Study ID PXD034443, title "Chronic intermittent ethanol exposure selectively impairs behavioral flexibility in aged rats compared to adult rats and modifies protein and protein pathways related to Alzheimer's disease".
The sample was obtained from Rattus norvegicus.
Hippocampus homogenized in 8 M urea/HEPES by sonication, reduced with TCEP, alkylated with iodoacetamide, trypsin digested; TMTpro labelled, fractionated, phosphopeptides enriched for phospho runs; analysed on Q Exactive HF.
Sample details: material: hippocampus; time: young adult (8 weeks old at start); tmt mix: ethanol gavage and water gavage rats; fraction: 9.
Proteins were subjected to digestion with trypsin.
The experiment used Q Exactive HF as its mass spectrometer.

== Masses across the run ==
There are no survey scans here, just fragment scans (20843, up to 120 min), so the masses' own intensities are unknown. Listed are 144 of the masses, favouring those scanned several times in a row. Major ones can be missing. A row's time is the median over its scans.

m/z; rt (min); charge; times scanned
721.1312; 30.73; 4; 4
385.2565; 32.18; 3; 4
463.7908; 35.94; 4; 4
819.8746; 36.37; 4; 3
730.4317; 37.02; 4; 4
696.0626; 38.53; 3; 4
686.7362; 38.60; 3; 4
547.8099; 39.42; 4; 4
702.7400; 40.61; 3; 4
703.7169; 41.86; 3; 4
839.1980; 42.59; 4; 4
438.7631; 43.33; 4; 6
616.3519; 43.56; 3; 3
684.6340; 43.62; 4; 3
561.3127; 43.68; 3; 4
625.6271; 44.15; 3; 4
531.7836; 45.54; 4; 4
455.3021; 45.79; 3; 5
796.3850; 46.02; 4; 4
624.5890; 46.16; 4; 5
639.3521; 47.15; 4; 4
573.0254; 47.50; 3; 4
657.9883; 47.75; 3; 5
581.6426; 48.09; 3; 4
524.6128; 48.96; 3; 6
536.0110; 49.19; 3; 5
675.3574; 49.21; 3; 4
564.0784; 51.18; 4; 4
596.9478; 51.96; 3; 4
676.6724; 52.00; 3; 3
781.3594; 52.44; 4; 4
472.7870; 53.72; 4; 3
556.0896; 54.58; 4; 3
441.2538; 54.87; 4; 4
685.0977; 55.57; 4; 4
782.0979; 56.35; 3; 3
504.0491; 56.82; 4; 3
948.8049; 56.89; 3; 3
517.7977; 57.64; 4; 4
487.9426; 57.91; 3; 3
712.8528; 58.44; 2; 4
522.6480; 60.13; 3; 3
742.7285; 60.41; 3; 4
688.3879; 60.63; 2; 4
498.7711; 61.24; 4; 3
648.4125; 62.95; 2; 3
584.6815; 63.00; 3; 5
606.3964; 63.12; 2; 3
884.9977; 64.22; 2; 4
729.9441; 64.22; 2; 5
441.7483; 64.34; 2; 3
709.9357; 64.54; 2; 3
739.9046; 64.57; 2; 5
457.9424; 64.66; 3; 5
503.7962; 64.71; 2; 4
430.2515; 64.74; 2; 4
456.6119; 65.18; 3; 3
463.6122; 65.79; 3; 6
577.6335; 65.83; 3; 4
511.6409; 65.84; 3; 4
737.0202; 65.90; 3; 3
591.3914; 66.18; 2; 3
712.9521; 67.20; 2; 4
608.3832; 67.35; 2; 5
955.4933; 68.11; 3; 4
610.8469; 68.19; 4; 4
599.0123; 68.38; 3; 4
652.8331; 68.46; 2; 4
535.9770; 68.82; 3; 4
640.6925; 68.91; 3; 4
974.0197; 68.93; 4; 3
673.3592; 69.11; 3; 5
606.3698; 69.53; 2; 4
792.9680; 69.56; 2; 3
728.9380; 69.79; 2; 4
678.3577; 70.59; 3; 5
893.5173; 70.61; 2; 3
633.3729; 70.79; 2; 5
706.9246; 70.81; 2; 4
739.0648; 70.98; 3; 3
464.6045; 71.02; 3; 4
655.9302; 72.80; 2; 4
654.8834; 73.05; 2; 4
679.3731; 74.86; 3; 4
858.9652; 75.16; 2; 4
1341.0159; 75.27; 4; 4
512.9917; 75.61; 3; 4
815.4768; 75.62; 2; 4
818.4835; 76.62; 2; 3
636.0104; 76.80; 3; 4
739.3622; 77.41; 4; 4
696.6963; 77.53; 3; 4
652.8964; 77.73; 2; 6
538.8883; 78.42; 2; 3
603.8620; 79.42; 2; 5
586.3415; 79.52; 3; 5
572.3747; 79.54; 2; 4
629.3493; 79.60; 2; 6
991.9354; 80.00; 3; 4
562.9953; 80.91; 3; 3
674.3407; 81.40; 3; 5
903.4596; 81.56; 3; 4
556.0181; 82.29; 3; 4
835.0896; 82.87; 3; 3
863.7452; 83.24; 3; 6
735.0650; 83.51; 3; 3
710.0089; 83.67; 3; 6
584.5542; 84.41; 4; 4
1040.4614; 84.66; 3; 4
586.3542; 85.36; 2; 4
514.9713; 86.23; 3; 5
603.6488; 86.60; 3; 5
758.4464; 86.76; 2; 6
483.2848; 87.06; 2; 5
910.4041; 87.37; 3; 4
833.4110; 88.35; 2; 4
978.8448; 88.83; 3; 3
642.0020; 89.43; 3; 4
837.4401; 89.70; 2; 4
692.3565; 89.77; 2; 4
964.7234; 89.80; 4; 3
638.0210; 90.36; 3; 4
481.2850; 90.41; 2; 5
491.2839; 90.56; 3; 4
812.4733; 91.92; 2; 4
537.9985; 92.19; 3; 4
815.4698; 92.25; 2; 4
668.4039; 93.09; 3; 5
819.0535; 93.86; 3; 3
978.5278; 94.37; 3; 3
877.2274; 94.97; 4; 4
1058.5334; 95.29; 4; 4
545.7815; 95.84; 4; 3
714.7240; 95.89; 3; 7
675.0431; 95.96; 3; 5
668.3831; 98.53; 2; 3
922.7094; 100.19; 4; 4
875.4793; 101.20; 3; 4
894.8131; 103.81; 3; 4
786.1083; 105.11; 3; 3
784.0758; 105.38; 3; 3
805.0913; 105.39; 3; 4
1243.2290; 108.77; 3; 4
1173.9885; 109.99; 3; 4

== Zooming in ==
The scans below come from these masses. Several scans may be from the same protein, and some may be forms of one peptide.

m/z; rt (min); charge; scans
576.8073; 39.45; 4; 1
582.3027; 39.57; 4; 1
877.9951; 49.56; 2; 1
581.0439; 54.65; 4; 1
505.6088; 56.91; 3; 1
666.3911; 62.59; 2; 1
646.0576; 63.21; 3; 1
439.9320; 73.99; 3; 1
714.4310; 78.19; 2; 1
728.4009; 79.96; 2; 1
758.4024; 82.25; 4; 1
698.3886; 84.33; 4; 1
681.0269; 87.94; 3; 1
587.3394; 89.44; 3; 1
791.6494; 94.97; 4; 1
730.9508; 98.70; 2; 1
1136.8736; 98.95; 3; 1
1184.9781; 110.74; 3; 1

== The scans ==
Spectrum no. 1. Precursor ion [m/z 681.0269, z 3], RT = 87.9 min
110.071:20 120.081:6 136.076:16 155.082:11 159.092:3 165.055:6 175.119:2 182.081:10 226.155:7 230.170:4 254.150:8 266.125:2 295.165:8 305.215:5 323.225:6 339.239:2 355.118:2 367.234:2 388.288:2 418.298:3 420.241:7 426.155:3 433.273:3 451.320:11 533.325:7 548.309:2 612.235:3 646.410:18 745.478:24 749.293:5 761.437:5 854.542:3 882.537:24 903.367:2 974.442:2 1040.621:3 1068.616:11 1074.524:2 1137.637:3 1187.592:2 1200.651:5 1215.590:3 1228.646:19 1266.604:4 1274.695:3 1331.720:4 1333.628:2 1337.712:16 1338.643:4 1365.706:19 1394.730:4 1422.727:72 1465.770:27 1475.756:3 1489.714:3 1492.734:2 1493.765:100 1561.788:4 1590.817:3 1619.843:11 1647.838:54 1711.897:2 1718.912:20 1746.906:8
Top candidate: [+304.2071]-DLLVHWC[+57.0215]HGAPGVIY, probability 0.99
Peak labels:
  182.081 y1
  295.165 y2
  548.309 y5
  420.241 b1
  533.325 b2
  646.410 b3
  745.478 b4
  882.537 b5
  1068.616 b6
  1228.646 b7
  1365.706 b8
  1422.727 b9
  1493.765 b10
  1590.817 b11
  1647.838 b12
  1746.906 b13
  1475.756 b10-18
  854.542 a5
  1040.621 a6
  1200.651 a7
  1337.712 a8
  1394.730 a9
  1465.770 a10
  1619.843 a12
  1718.912 a13
  155.082 internal-PG
  254.150 internal-PGV
  266.125 internal-HGA
  355.118 internal-C[+57.0215]HG
  367.234 internal-PGVI
  426.155 internal-C[+57.0215]HGA
  110.071 immonium H
  136.076 immonium Y
  159.092 immonium W
  305.215 tag ion

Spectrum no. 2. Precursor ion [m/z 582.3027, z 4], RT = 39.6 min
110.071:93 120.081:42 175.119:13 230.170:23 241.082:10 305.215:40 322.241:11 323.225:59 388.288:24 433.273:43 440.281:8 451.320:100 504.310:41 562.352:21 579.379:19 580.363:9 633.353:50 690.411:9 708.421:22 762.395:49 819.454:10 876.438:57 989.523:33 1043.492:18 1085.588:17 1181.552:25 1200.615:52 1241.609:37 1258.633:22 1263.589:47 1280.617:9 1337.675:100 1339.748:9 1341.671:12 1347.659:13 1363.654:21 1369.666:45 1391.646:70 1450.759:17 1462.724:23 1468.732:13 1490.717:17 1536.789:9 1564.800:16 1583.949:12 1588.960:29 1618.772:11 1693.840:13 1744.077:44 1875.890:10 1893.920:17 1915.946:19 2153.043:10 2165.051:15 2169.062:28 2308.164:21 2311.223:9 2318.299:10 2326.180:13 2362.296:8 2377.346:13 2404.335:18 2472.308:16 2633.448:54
Top candidate: [+304.2071]-QAEENLHDQVQEQK[+304.2071] + a sodium ion in place of a proton (+21.982 Da) (site open), probability 0.90
Peak labels:
  451.320 y1
  579.379 y2
  708.421 y3
  1200.615 y7
  1337.675 y8
  1450.759 y9
  1564.800 y10
  1693.840 y11
  1893.920 y13
  433.273 b1
  504.310 b2
  633.353 b3
  762.395 b4
  876.438 b5
  989.523 b6
  1263.589 b8
  1391.646 b9
  1490.717 b10
  1618.772 b11
  1875.890 b13
  562.352 y2-17
  690.411 y3-18
  819.454 y4-17
  1363.654 a9
  1462.724 a10
  2326.180 precursor
  110.071 immonium H
  305.215 tag ion

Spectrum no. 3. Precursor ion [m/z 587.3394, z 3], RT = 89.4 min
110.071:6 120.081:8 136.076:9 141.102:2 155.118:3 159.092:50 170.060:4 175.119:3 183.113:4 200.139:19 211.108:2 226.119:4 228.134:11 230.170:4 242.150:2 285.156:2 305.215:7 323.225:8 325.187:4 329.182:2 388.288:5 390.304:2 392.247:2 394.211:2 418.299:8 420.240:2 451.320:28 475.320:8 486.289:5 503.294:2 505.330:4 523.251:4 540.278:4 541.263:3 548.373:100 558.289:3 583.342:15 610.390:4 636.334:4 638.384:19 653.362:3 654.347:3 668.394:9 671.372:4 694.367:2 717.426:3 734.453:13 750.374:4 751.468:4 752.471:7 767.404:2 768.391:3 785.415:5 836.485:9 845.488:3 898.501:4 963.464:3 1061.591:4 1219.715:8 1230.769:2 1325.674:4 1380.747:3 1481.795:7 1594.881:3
Top candidate: NLGTATLNIQWPK[+304.2071], probability 0.99
Peak labels:
  451.320 y1
  548.373 y2
  734.453 y3
  228.134 b2
  285.156 b3
  558.289 b6
  671.372 b7
  785.415 b8
  898.501 b9
  717.426 y3-17
  845.488 y4-17
  211.108 b2-17
  540.278 b6-18
  541.263 b6-17
  653.362 b7-18
  654.347 b7-17
  767.404 b8-18
  768.391 b8-17
  200.139 a2
  242.150 internal-IQ
  329.182 internal-TLN
  159.092 immonium W
  305.215 tag ion

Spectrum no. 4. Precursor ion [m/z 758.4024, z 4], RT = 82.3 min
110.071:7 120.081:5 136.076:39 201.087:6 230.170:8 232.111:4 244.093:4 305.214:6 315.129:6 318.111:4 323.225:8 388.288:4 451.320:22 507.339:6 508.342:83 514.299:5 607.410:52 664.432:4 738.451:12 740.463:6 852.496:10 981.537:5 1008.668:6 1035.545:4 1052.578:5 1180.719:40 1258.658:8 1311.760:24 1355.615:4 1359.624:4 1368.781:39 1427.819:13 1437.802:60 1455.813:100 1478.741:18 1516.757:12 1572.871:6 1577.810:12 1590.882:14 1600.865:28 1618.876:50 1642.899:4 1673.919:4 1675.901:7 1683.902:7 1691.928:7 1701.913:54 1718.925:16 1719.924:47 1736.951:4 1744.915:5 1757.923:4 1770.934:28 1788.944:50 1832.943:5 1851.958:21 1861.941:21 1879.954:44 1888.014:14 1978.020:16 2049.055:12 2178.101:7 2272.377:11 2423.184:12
Top candidate: [+304.2071]-K[+304.2071]VTAGDMGSYTC[+57.0215]VAENMVGK[+304.2071], probability 0.99
Peak labels:
  451.320 y1
  508.342 y2
  607.410 y3
  738.451 y4
  852.496 y5
  981.537 y6
  1052.578 y7
  1008.668 b4
  1180.719 b6
  1311.760 b7
  1368.781 b8
  1455.813 b9
  1618.876 b10
  1719.924 b11
  1879.954 b12
  1035.545 y7-17
  1437.802 b9-18
  1600.865 b10-18
  1701.913 b11-18
  1861.941 b12-18
  1427.819 a9
  1590.882 a10
  1691.928 a11
  1851.958 a12
  201.087 internal-AE
  244.093 internal-EN
  315.129 internal-AEN
  136.076 immonium Y
  305.214 tag ion

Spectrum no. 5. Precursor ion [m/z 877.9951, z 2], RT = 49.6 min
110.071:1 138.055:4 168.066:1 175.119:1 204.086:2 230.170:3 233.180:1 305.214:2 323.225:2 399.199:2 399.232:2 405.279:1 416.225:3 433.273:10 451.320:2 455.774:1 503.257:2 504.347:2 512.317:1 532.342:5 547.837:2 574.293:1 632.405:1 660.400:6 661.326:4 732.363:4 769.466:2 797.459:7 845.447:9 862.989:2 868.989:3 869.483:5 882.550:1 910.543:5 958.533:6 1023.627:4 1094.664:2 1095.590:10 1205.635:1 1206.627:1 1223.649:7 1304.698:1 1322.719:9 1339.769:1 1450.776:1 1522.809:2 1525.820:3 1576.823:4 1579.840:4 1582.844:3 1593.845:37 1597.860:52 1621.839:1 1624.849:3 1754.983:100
Top candidate: [+304.2071]-QVQHILASASPSGR, probability 0.99
Peak labels:
  175.119 y1
  416.225 y4
  503.257 y5
  574.293 y6
  661.326 y7
  732.363 y8
  845.447 y9
  958.533 y10
  1095.590 y11
  1223.649 y12
  1322.719 y13
  433.273 b1
  532.342 b2
  660.400 b3
  797.459 b4
  910.543 b5
  1023.627 b6
  1094.664 b7
  547.837 b7^2
  1339.769 b10
  399.199 y4-17
  1205.635 y12-18
  1206.627 y12-17
  1304.698 y13-18
  405.279 a1
  504.347 a2
  632.405 a3
  769.466 a4
  882.550 a5
  868.989 precursor-18^2
  869.483 precursor-17^2
  1754.983 precursor
  110.071 immonium H
  305.214 tag ion

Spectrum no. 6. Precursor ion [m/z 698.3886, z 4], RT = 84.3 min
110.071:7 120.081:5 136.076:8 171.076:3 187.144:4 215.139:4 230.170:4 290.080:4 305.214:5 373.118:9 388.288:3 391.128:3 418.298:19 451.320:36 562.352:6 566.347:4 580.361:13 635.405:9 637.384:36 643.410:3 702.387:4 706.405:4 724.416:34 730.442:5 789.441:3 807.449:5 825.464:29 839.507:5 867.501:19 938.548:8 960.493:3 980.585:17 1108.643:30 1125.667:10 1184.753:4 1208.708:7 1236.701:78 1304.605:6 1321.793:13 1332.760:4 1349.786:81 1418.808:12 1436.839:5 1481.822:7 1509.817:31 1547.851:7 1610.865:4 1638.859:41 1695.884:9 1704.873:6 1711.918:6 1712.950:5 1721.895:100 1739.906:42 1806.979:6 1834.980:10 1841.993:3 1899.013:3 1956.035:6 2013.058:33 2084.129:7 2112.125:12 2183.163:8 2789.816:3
Top candidate: [+304.2071]-IPQSHIQQIC[+57.0215]ETILTSGEK[+304.2071], probability 0.99
Peak labels:
  451.320 y1
  580.361 y2
  637.384 y3
  724.416 y4
  825.464 y5
  938.548 y6
  418.298 b1
  643.410 b3
  730.442 b4
  867.501 b5
  980.585 b6
  1108.643 b7
  1236.701 b8
  1349.786 b9
  1509.817 b10
  1638.859 b11
  1739.906 b12
  562.352 y2-18
  706.405 y4-18
  807.449 y5-18
  1332.760 b9-17
  1721.895 b12-18
  1834.980 b13-18
  839.507 a5
  1208.708 a8
  1321.793 a9
  1481.822 a10
  1610.865 a11
  1711.918 a12
  187.144 internal-TI-28
  215.139 internal-TI
  290.080 internal-C[+57.0215]E
  373.118 internal-C[+57.0215]ET-18
  391.128 internal-C[+57.0215]ET
  110.071 immonium H
  305.214 tag ion

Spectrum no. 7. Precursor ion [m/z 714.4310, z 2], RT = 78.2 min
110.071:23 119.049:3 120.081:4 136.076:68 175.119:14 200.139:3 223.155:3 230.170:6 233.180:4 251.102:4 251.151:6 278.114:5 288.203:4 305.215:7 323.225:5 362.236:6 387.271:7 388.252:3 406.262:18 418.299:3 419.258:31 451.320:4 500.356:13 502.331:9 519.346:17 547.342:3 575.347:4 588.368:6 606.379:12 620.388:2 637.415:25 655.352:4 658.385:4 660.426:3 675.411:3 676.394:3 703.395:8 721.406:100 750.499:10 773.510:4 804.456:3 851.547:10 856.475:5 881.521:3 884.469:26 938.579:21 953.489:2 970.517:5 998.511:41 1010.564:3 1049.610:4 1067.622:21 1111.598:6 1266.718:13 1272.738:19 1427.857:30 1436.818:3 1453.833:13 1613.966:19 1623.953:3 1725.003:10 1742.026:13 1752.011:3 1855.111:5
Top candidate: [+304.2071]-LEILPAPQSR, probability 0.65
Peak labels:
  175.119 y1
  655.352 y6
  881.521 y8
  1010.564 y9
  418.299 b1
  547.342 b2
  660.426 b3
  773.510 b4
  519.346 a2
  1427.857 precursor
  305.215 tag ion

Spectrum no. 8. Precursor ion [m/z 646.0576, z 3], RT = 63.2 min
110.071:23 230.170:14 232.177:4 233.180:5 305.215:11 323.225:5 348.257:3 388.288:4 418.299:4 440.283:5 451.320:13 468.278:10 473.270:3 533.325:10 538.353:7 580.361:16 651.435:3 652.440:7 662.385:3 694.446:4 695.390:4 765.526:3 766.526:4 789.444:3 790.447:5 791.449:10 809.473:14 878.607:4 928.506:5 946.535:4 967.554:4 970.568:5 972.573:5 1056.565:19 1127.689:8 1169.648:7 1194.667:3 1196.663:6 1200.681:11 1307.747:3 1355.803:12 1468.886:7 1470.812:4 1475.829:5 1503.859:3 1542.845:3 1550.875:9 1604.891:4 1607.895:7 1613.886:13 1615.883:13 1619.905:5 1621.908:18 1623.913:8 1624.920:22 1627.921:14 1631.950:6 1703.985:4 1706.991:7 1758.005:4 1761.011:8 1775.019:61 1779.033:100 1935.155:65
Top candidate: [+304.2071]-YLLDK[+304.2071]DEK[+304.2071], probability 0.99
Peak labels:
  451.320 y1
  580.361 y2
  695.390 y3
  1127.689 y4
  1355.803 y6
  1468.886 y7
  468.278 b1
  694.446 b3
  809.473 b4
  440.283 a1
  305.215 tag ion

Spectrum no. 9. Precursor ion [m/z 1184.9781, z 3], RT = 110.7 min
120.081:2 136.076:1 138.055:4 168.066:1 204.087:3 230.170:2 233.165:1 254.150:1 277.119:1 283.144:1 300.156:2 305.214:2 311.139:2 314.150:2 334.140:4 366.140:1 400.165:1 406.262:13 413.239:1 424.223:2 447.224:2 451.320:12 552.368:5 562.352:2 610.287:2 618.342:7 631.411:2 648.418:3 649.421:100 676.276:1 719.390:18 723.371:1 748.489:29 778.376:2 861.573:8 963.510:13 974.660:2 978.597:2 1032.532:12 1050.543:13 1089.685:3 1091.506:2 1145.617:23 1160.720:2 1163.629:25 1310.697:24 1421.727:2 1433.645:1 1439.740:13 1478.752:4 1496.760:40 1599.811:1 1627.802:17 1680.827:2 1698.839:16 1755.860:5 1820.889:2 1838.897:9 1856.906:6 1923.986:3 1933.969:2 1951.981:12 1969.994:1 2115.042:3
Top candidate: [+304.2071]-TPDTPFSLFEGMAGTIYFLADLLVPTK[+304.2071], probability 0.99
Peak labels:
  451.320 y1
  552.368 y2
  649.421 y3
  748.489 y4
  861.573 y5
  974.660 y6
  1089.685 y7
  1160.720 y8
  406.262 b1
  618.342 b3
  719.390 b4
  963.510 b6
  1050.543 b7
  1163.629 b8
  1310.697 b9
  1439.740 b10
  1496.760 b11
  1627.802 b12
  1698.839 b13
  1755.860 b14
  1856.906 b15
  1969.994 b16
  631.411 y3-18
  1032.532 b7-18
  1145.617 b8-18
  1421.727 b10-18
  1478.752 b11-18
  1680.827 b13-18
  1838.897 b15-18
  1951.981 b16-18
  2115.042 b17-18
  1599.811 a12
  277.119 internal-FE
  283.144 internal-YF-28
  300.156 internal-LAD
  311.139 internal-YF
  334.140 internal-FEG
  413.239 internal-LADL
  424.223 internal-IYF
  447.224 internal-LFEG
  120.081 immonium F
  136.076 immonium Y
  305.214 tag ion

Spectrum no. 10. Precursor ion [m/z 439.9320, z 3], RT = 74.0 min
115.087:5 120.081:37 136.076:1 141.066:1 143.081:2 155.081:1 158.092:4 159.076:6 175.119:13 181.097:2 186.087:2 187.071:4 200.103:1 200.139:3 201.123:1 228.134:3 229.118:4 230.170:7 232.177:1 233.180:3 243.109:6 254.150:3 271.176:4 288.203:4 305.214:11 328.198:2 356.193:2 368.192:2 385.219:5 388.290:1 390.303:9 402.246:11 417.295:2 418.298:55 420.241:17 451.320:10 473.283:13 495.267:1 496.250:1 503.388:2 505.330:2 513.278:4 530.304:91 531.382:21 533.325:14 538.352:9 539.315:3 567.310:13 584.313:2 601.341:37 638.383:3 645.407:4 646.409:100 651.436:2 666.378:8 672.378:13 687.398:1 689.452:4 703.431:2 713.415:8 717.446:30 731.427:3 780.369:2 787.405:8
Top candidate: [+304.2071]-LLDAAGANLR, probability 0.99
Peak labels:
  175.119 y1
  288.203 y2
  402.246 y3
  473.283 y4
  530.304 y5
  601.341 y6
  672.378 y7
  787.405 y8
  418.298 b1
  531.382 b2
  646.409 b3
  717.446 b4
  158.092 y1-17
  271.176 y2-17
  385.219 y3-17
  513.278 y5-17
  584.313 y6-17
  390.303 a1
  503.388 a2
  689.452 a4
  115.087 internal-AA-28
  143.081 internal-AA
  159.076 internal-DA-28
  186.087 internal-AN
  187.071 internal-DA
  200.103 internal-AAG
  200.139 internal-NL-28
  201.123 internal-LD-28
  228.134 internal-NL
  229.118 internal-LD
  243.109 internal-GAN
  356.193 internal-GANL
  305.214 tag ion

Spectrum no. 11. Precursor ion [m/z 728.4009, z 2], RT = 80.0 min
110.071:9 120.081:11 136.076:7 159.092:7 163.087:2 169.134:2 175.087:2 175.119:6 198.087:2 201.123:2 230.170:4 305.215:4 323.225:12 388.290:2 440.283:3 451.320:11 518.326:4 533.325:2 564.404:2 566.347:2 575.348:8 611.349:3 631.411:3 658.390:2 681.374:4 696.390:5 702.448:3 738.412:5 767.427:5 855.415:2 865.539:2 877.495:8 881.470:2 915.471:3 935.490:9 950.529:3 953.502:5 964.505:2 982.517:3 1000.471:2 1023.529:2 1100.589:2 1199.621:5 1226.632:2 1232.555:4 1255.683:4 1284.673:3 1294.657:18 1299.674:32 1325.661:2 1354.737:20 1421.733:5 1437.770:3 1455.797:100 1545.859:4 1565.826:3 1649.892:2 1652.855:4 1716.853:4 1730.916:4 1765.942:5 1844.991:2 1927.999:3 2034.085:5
Top candidate: [+304.2071]-QLFQEVMTR, probability 0.90
Peak labels:
  175.119 y1
  1023.529 y8
  950.529 b5
  1455.797 precursor
  120.081 immonium F
  305.215 tag ion

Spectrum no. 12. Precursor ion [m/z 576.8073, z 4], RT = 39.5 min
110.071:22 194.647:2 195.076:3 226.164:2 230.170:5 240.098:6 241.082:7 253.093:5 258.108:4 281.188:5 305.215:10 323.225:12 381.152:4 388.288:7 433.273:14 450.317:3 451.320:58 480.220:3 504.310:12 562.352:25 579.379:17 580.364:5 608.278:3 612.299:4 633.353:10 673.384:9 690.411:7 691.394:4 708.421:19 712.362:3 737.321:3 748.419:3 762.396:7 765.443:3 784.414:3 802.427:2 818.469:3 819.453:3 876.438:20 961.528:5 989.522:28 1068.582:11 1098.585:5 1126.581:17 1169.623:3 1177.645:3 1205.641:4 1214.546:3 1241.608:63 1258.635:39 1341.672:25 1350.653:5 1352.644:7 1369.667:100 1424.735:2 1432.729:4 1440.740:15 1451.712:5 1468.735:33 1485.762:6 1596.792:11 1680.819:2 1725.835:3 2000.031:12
Against scan 2, this peptide measures about 21.98 Da lighter. The peaks in common include scan 2's b2, b3, b4, b5, b6, y1, y2 and y3. Moved by the same mass: scan 2's b8 to 1241.608, b9 to 1369.667, b10 to 1468.735, b11 to 1596.792.
Top candidate: [+304.2071]-QAEENLHDQVQEQK[+304.2071], probability 0.99
Peak labels:
  451.320 y1
  226.164 y1^2
  579.379 y2
  708.421 y3
  433.273 b1
  504.310 b2
  633.353 b3
  762.396 b4
  876.438 b5
  989.522 b6
  1126.581 b7
  1241.608 b8
  1369.667 b9
  1468.735 b10
  1596.792 b11
  1725.835 b12
  562.352 y2-17
  690.411 y3-18
  691.394 y3-17
  818.469 y4-18
  819.453 y4-17
  612.299 b8-18^2
  1352.644 b9-17
  1451.712 b10-17
  961.528 a6
  1098.585 a7
  1341.672 a9
  1440.740 a10
  240.098 internal-QE-18
  253.093 internal-HD
  258.108 internal-QE
  381.152 internal-HDQ
  480.220 internal-NLHD
  110.071 immonium H
  305.215 tag ion

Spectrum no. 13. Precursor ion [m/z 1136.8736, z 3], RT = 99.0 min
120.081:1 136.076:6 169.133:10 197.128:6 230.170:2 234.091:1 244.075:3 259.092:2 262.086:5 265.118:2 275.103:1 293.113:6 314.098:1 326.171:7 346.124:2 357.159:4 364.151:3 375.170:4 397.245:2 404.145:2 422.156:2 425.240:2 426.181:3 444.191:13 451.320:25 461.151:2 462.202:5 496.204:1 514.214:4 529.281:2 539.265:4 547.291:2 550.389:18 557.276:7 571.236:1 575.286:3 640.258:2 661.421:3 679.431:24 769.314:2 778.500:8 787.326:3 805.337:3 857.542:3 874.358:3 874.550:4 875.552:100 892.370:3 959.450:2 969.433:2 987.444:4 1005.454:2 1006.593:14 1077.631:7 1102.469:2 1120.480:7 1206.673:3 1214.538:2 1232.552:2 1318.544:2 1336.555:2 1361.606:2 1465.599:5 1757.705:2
Top candidate: C[+57.0215]TLSLPEGTEGSFSIDSEEYEAMPVEVK[+304.2071], probability 0.99
Peak labels:
  451.320 y1
  550.389 y2
  679.431 y3
  778.500 y4
  875.552 y5
  1006.593 y6
  1077.631 y7
  1206.673 y8
  262.086 b2
  375.170 b3
  462.202 b4
  575.286 b5
  959.450 b9
  1232.552 b12
  661.421 y3-18
  857.542 y5-18
  244.075 b2-18
  357.159 b3-18
  444.191 b4-18
  557.276 b5-18
  1214.538 b12-18
  1361.606 b13-18
  234.091 a2
  547.291 a5
  169.133 internal-PV-28
  197.128 internal-PV
  259.092 internal-EE
  265.118 internal-EY-28
  275.103 internal-EY-18
  293.113 internal-EY
  326.171 internal-PVE
  346.124 internal-SEE
  364.151 internal-YEA
  404.145 internal-EEY-18
  422.156 internal-EEY
  425.240 internal-PVEV
  461.151 internal-DSEE
  514.214 internal-PEGTE
  571.236 internal-PEGTEG
  120.081 immonium F
  136.076 immonium Y

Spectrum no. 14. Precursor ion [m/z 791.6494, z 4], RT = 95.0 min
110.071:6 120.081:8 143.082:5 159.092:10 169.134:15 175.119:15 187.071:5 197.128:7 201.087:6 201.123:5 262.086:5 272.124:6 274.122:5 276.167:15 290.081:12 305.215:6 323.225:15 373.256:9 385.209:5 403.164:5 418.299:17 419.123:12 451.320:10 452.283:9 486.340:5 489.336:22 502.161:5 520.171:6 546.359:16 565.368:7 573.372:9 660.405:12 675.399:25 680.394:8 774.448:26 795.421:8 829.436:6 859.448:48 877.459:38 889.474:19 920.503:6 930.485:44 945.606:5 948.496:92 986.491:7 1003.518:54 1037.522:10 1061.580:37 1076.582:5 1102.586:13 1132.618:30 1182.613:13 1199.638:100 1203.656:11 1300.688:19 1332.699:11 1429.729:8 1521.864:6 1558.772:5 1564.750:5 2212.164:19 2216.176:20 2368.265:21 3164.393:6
Top candidate: [+304.2071]-LAGEDSALAAEIC[+57.0215]EETPVNDNSSIVVR, probability 0.99
Peak labels:
  175.119 y1
  373.256 y3
  486.340 y4
  573.372 y5
  660.405 y6
  774.448 y7
  889.474 y8
  1003.518 y9
  1102.586 y10
  1199.638 y11
  1300.688 y12
  1429.729 y13
  1558.772 y14
  418.299 b1
  489.336 b2
  546.359 b3
  675.399 b4
  877.459 b6
  948.496 b7
  1061.580 b8
  1132.618 b9
  1203.656 b10
  1332.699 b11
  986.491 y9-17
  1182.613 y11-17
  859.448 b6-18
  930.485 b7-18
  920.503 a7
  143.082 internal-AA
  169.134 internal-PV-28
  187.071 internal-GE
  197.128 internal-PV
  201.087 internal-AE
  201.123 internal-SI
  262.086 internal-C[+57.0215]E-28
  272.124 internal-AAE
  274.122 internal-IC[+57.0215]
  290.081 internal-C[+57.0215]E
  385.209 internal-LAAE
  403.164 internal-EIC[+57.0215]
  419.123 internal-C[+57.0215]EE
  520.171 internal-C[+57.0215]EET
  305.215 tag ion

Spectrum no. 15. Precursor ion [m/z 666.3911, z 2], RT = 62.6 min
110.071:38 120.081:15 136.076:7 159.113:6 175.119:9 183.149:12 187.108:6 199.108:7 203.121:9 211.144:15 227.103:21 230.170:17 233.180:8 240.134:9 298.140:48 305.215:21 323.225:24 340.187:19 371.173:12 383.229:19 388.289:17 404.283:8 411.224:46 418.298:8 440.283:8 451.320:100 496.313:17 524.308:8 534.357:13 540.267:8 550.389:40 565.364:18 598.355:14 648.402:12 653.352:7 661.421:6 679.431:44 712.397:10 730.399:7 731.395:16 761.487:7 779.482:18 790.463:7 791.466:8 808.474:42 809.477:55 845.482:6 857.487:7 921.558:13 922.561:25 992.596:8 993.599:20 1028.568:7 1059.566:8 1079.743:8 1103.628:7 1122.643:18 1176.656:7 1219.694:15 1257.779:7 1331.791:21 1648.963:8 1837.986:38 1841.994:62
Top candidate: LPEAIEEVK[+304.2071], probability 0.99
Peak labels:
  451.320 y1
  550.389 y2
  679.431 y3
  808.474 y4
  921.558 y5
  992.596 y6
  211.144 b2
  340.187 b3
  411.224 b4
  524.308 b5
  653.352 b6
  661.421 y3-18
  790.463 y4-18
  1103.628 y7-18
  183.149 a2
  383.229 a4
  496.313 a5
  298.140 internal-PEA
  540.267 internal-PEAIE
  305.215 tag ion

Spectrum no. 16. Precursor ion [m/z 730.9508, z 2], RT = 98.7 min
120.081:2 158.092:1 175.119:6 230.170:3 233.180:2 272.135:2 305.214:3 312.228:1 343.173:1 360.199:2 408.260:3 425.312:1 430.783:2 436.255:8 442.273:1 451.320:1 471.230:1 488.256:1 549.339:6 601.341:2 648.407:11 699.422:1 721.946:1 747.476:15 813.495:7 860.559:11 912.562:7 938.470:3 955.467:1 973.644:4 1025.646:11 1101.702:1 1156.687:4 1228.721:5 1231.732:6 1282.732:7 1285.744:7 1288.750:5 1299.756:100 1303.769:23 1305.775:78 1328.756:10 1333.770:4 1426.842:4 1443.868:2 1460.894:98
Top candidate: [+304.2071]-MLVVLLQANR, probability 0.99
Peak labels:
  175.119 y1
  360.199 y3
  488.256 y4
  601.341 y5
  813.495 y7
  912.562 y8
  1025.646 y9
  436.255 b1
  549.339 b2
  648.407 b3
  747.476 b4
  860.559 b5
  973.644 b6
  1101.702 b7
  158.092 y1-17
  272.135 y2-17
  343.173 y3-17
  471.230 y4-17
  408.260 a1
  721.946 precursor-18^2
  1460.894 precursor
  312.228 internal-LVV
  425.312 internal-LVVL
  305.214 tag ion

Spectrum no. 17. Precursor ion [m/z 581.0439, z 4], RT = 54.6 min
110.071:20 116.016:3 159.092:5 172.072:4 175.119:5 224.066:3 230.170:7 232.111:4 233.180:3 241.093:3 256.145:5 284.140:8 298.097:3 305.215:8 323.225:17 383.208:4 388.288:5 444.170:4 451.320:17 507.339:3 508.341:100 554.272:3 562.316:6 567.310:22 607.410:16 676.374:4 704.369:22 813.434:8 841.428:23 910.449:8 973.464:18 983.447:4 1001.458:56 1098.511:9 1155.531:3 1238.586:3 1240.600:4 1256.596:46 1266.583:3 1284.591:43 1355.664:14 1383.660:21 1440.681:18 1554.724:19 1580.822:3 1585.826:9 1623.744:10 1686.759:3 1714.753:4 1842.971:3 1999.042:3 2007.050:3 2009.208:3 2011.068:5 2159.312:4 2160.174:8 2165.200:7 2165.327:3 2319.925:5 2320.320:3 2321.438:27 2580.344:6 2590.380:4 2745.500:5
Top candidate: [+304.2071]-FDHHC[+57.0215]PWVGNC[+57.0215]VGK[+304.2071], probability 0.99
Peak labels:
  451.320 y1
  508.341 y2
  607.410 y3
  567.310 b2
  704.369 b3
  841.428 b4
  1001.458 b5
  1098.511 b6
  1284.591 b7
  1383.660 b8
  1440.681 b9
  1554.724 b10
  1714.753 b11
  983.447 b5-18
  1266.583 b7-18
  676.374 a3
  813.434 a4
  973.464 a5
  1256.596 a7
  1355.664 a8
  1686.759 a11
  172.072 internal-GN
  256.145 internal-PW-28
  284.140 internal-PW
  298.097 internal-HC[+57.0215]
  383.208 internal-PWV
  444.170 internal-C[+57.0215]PW
  554.272 internal-PWVGN
  110.071 immonium H
  159.092 immonium W
  305.215 tag ion

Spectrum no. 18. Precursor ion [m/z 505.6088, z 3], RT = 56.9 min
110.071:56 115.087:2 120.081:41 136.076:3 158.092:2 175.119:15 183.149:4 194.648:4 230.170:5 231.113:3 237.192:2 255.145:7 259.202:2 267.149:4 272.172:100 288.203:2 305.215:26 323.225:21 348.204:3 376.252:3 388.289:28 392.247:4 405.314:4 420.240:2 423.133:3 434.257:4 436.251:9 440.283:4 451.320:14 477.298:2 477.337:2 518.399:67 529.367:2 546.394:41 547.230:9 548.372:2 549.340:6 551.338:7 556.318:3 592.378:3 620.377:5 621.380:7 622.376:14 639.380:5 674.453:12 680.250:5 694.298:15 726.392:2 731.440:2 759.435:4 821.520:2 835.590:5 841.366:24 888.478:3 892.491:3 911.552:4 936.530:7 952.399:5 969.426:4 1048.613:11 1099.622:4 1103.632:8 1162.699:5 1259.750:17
Top candidate: K[+304.2071]LQFFC[+57.0215]DPR, probability 0.90
Peak labels:
  175.119 y1
  272.172 y2
  547.230 y4
  694.298 y5
  841.366 y6
  969.426 y7
  546.394 b2
  674.453 b3
  821.520 b4
  158.092 y1-17
  255.145 y2-17
  952.399 y7-17
  529.367 b2-17
  405.314 a1
  518.399 a2
  423.133 internal-FC[+57.0215]D
  120.081 immonium F
  305.215 tag ion

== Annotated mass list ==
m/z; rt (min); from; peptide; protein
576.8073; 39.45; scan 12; [+304.2071]-QAEENLHDQVQEQK[+304.2071]; Eea1
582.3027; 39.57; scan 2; [+304.2071]-QAEENLHDQVQEQK[+304.2071] with a sodium ion in place of a proton (+21.982 Da); the site is not settled; Eea1
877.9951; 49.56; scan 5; [+304.2071]-QVQHILASASPSGR; Sec31a
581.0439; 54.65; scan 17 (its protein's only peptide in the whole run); [+304.2071]-FDHHC[+57.0215]PWVGNC[+57.0215]VGK[+304.2071]; Zdhhc14 (rests on one peptide)
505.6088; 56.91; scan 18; K[+304.2071]LQFFC[+57.0215]DPR; Agk
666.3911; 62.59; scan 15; LPEAIEEVK[+304.2071]; Grhpr
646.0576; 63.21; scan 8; [+304.2071]-YLLDK[+304.2071]DEK[+304.2071]; Ncoa1
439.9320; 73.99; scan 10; [+304.2071]-LLDAAGANLR; Grhpr
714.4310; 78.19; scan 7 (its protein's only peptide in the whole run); [+304.2071]-LEILPAPQSR (uncertain); Grip2, if the peptide is right (rests on one peptide)
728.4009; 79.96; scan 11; [+304.2071]-QLFQEVMTR; Ncoa1
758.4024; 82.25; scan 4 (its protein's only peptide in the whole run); [+304.2071]-K[+304.2071]VTAGDMGSYTC[+57.0215]VAENMVGK[+304.2071]; Robo1 (rests on one peptide)
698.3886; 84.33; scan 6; [+304.2071]-IPQSHIQQIC[+57.0215]ETILTSGEK[+304.2071]; Lancl1
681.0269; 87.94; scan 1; [+304.2071]-DLLVHWC[+57.0215]HGAPGVIY; Lancl1
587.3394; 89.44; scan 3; NLGTATLNIQWPK[+304.2071]; Itga6
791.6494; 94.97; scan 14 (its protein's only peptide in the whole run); [+304.2071]-LAGEDSALAAEIC[+57.0215]EETPVNDNSSIVVR; Kif5a (rests on one peptide)
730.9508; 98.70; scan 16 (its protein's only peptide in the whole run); [+304.2071]-MLVVLLQANR; Anxa5 (rests on one peptide)
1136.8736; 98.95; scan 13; C[+57.0215]TLSLPEGTEGSFSIDSEEYEAMPVEVK[+304.2071]; Agk
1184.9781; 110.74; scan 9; [+304.2071]-TPDTPFSLFEGMAGTIYFLADLLVPTK[+304.2071]; Lancl1

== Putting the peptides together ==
- Scans 1, 6 and 9: 3 peptides of Glutathione S-transferase LANCL1 (Lancl1, Q9QX69). These scans cover residues 174-192, 270-284 and 365-391 of its 399 residues.
- Scans 8 and 11: 2 peptides of Nuclear receptor coactivator (Ncoa1, A0A8I6GLM3). These scans cover residues 312-320 and 754-761 of its 1443 residues.
- Scans 10 and 15: 2 peptides of Glyoxylate reductase/hydroxypyruvate reductase (Grhpr, A0A8J8XIM5). These scans cover residues 111-120 and 170-178 of its 372 residues.
- Scans 13 and 18: 2 peptides of Acylglycerol kinase, mitochondrial (Agk, D3Z9L0). These scans cover residues 439-466 and 471-479 of its 490 residues.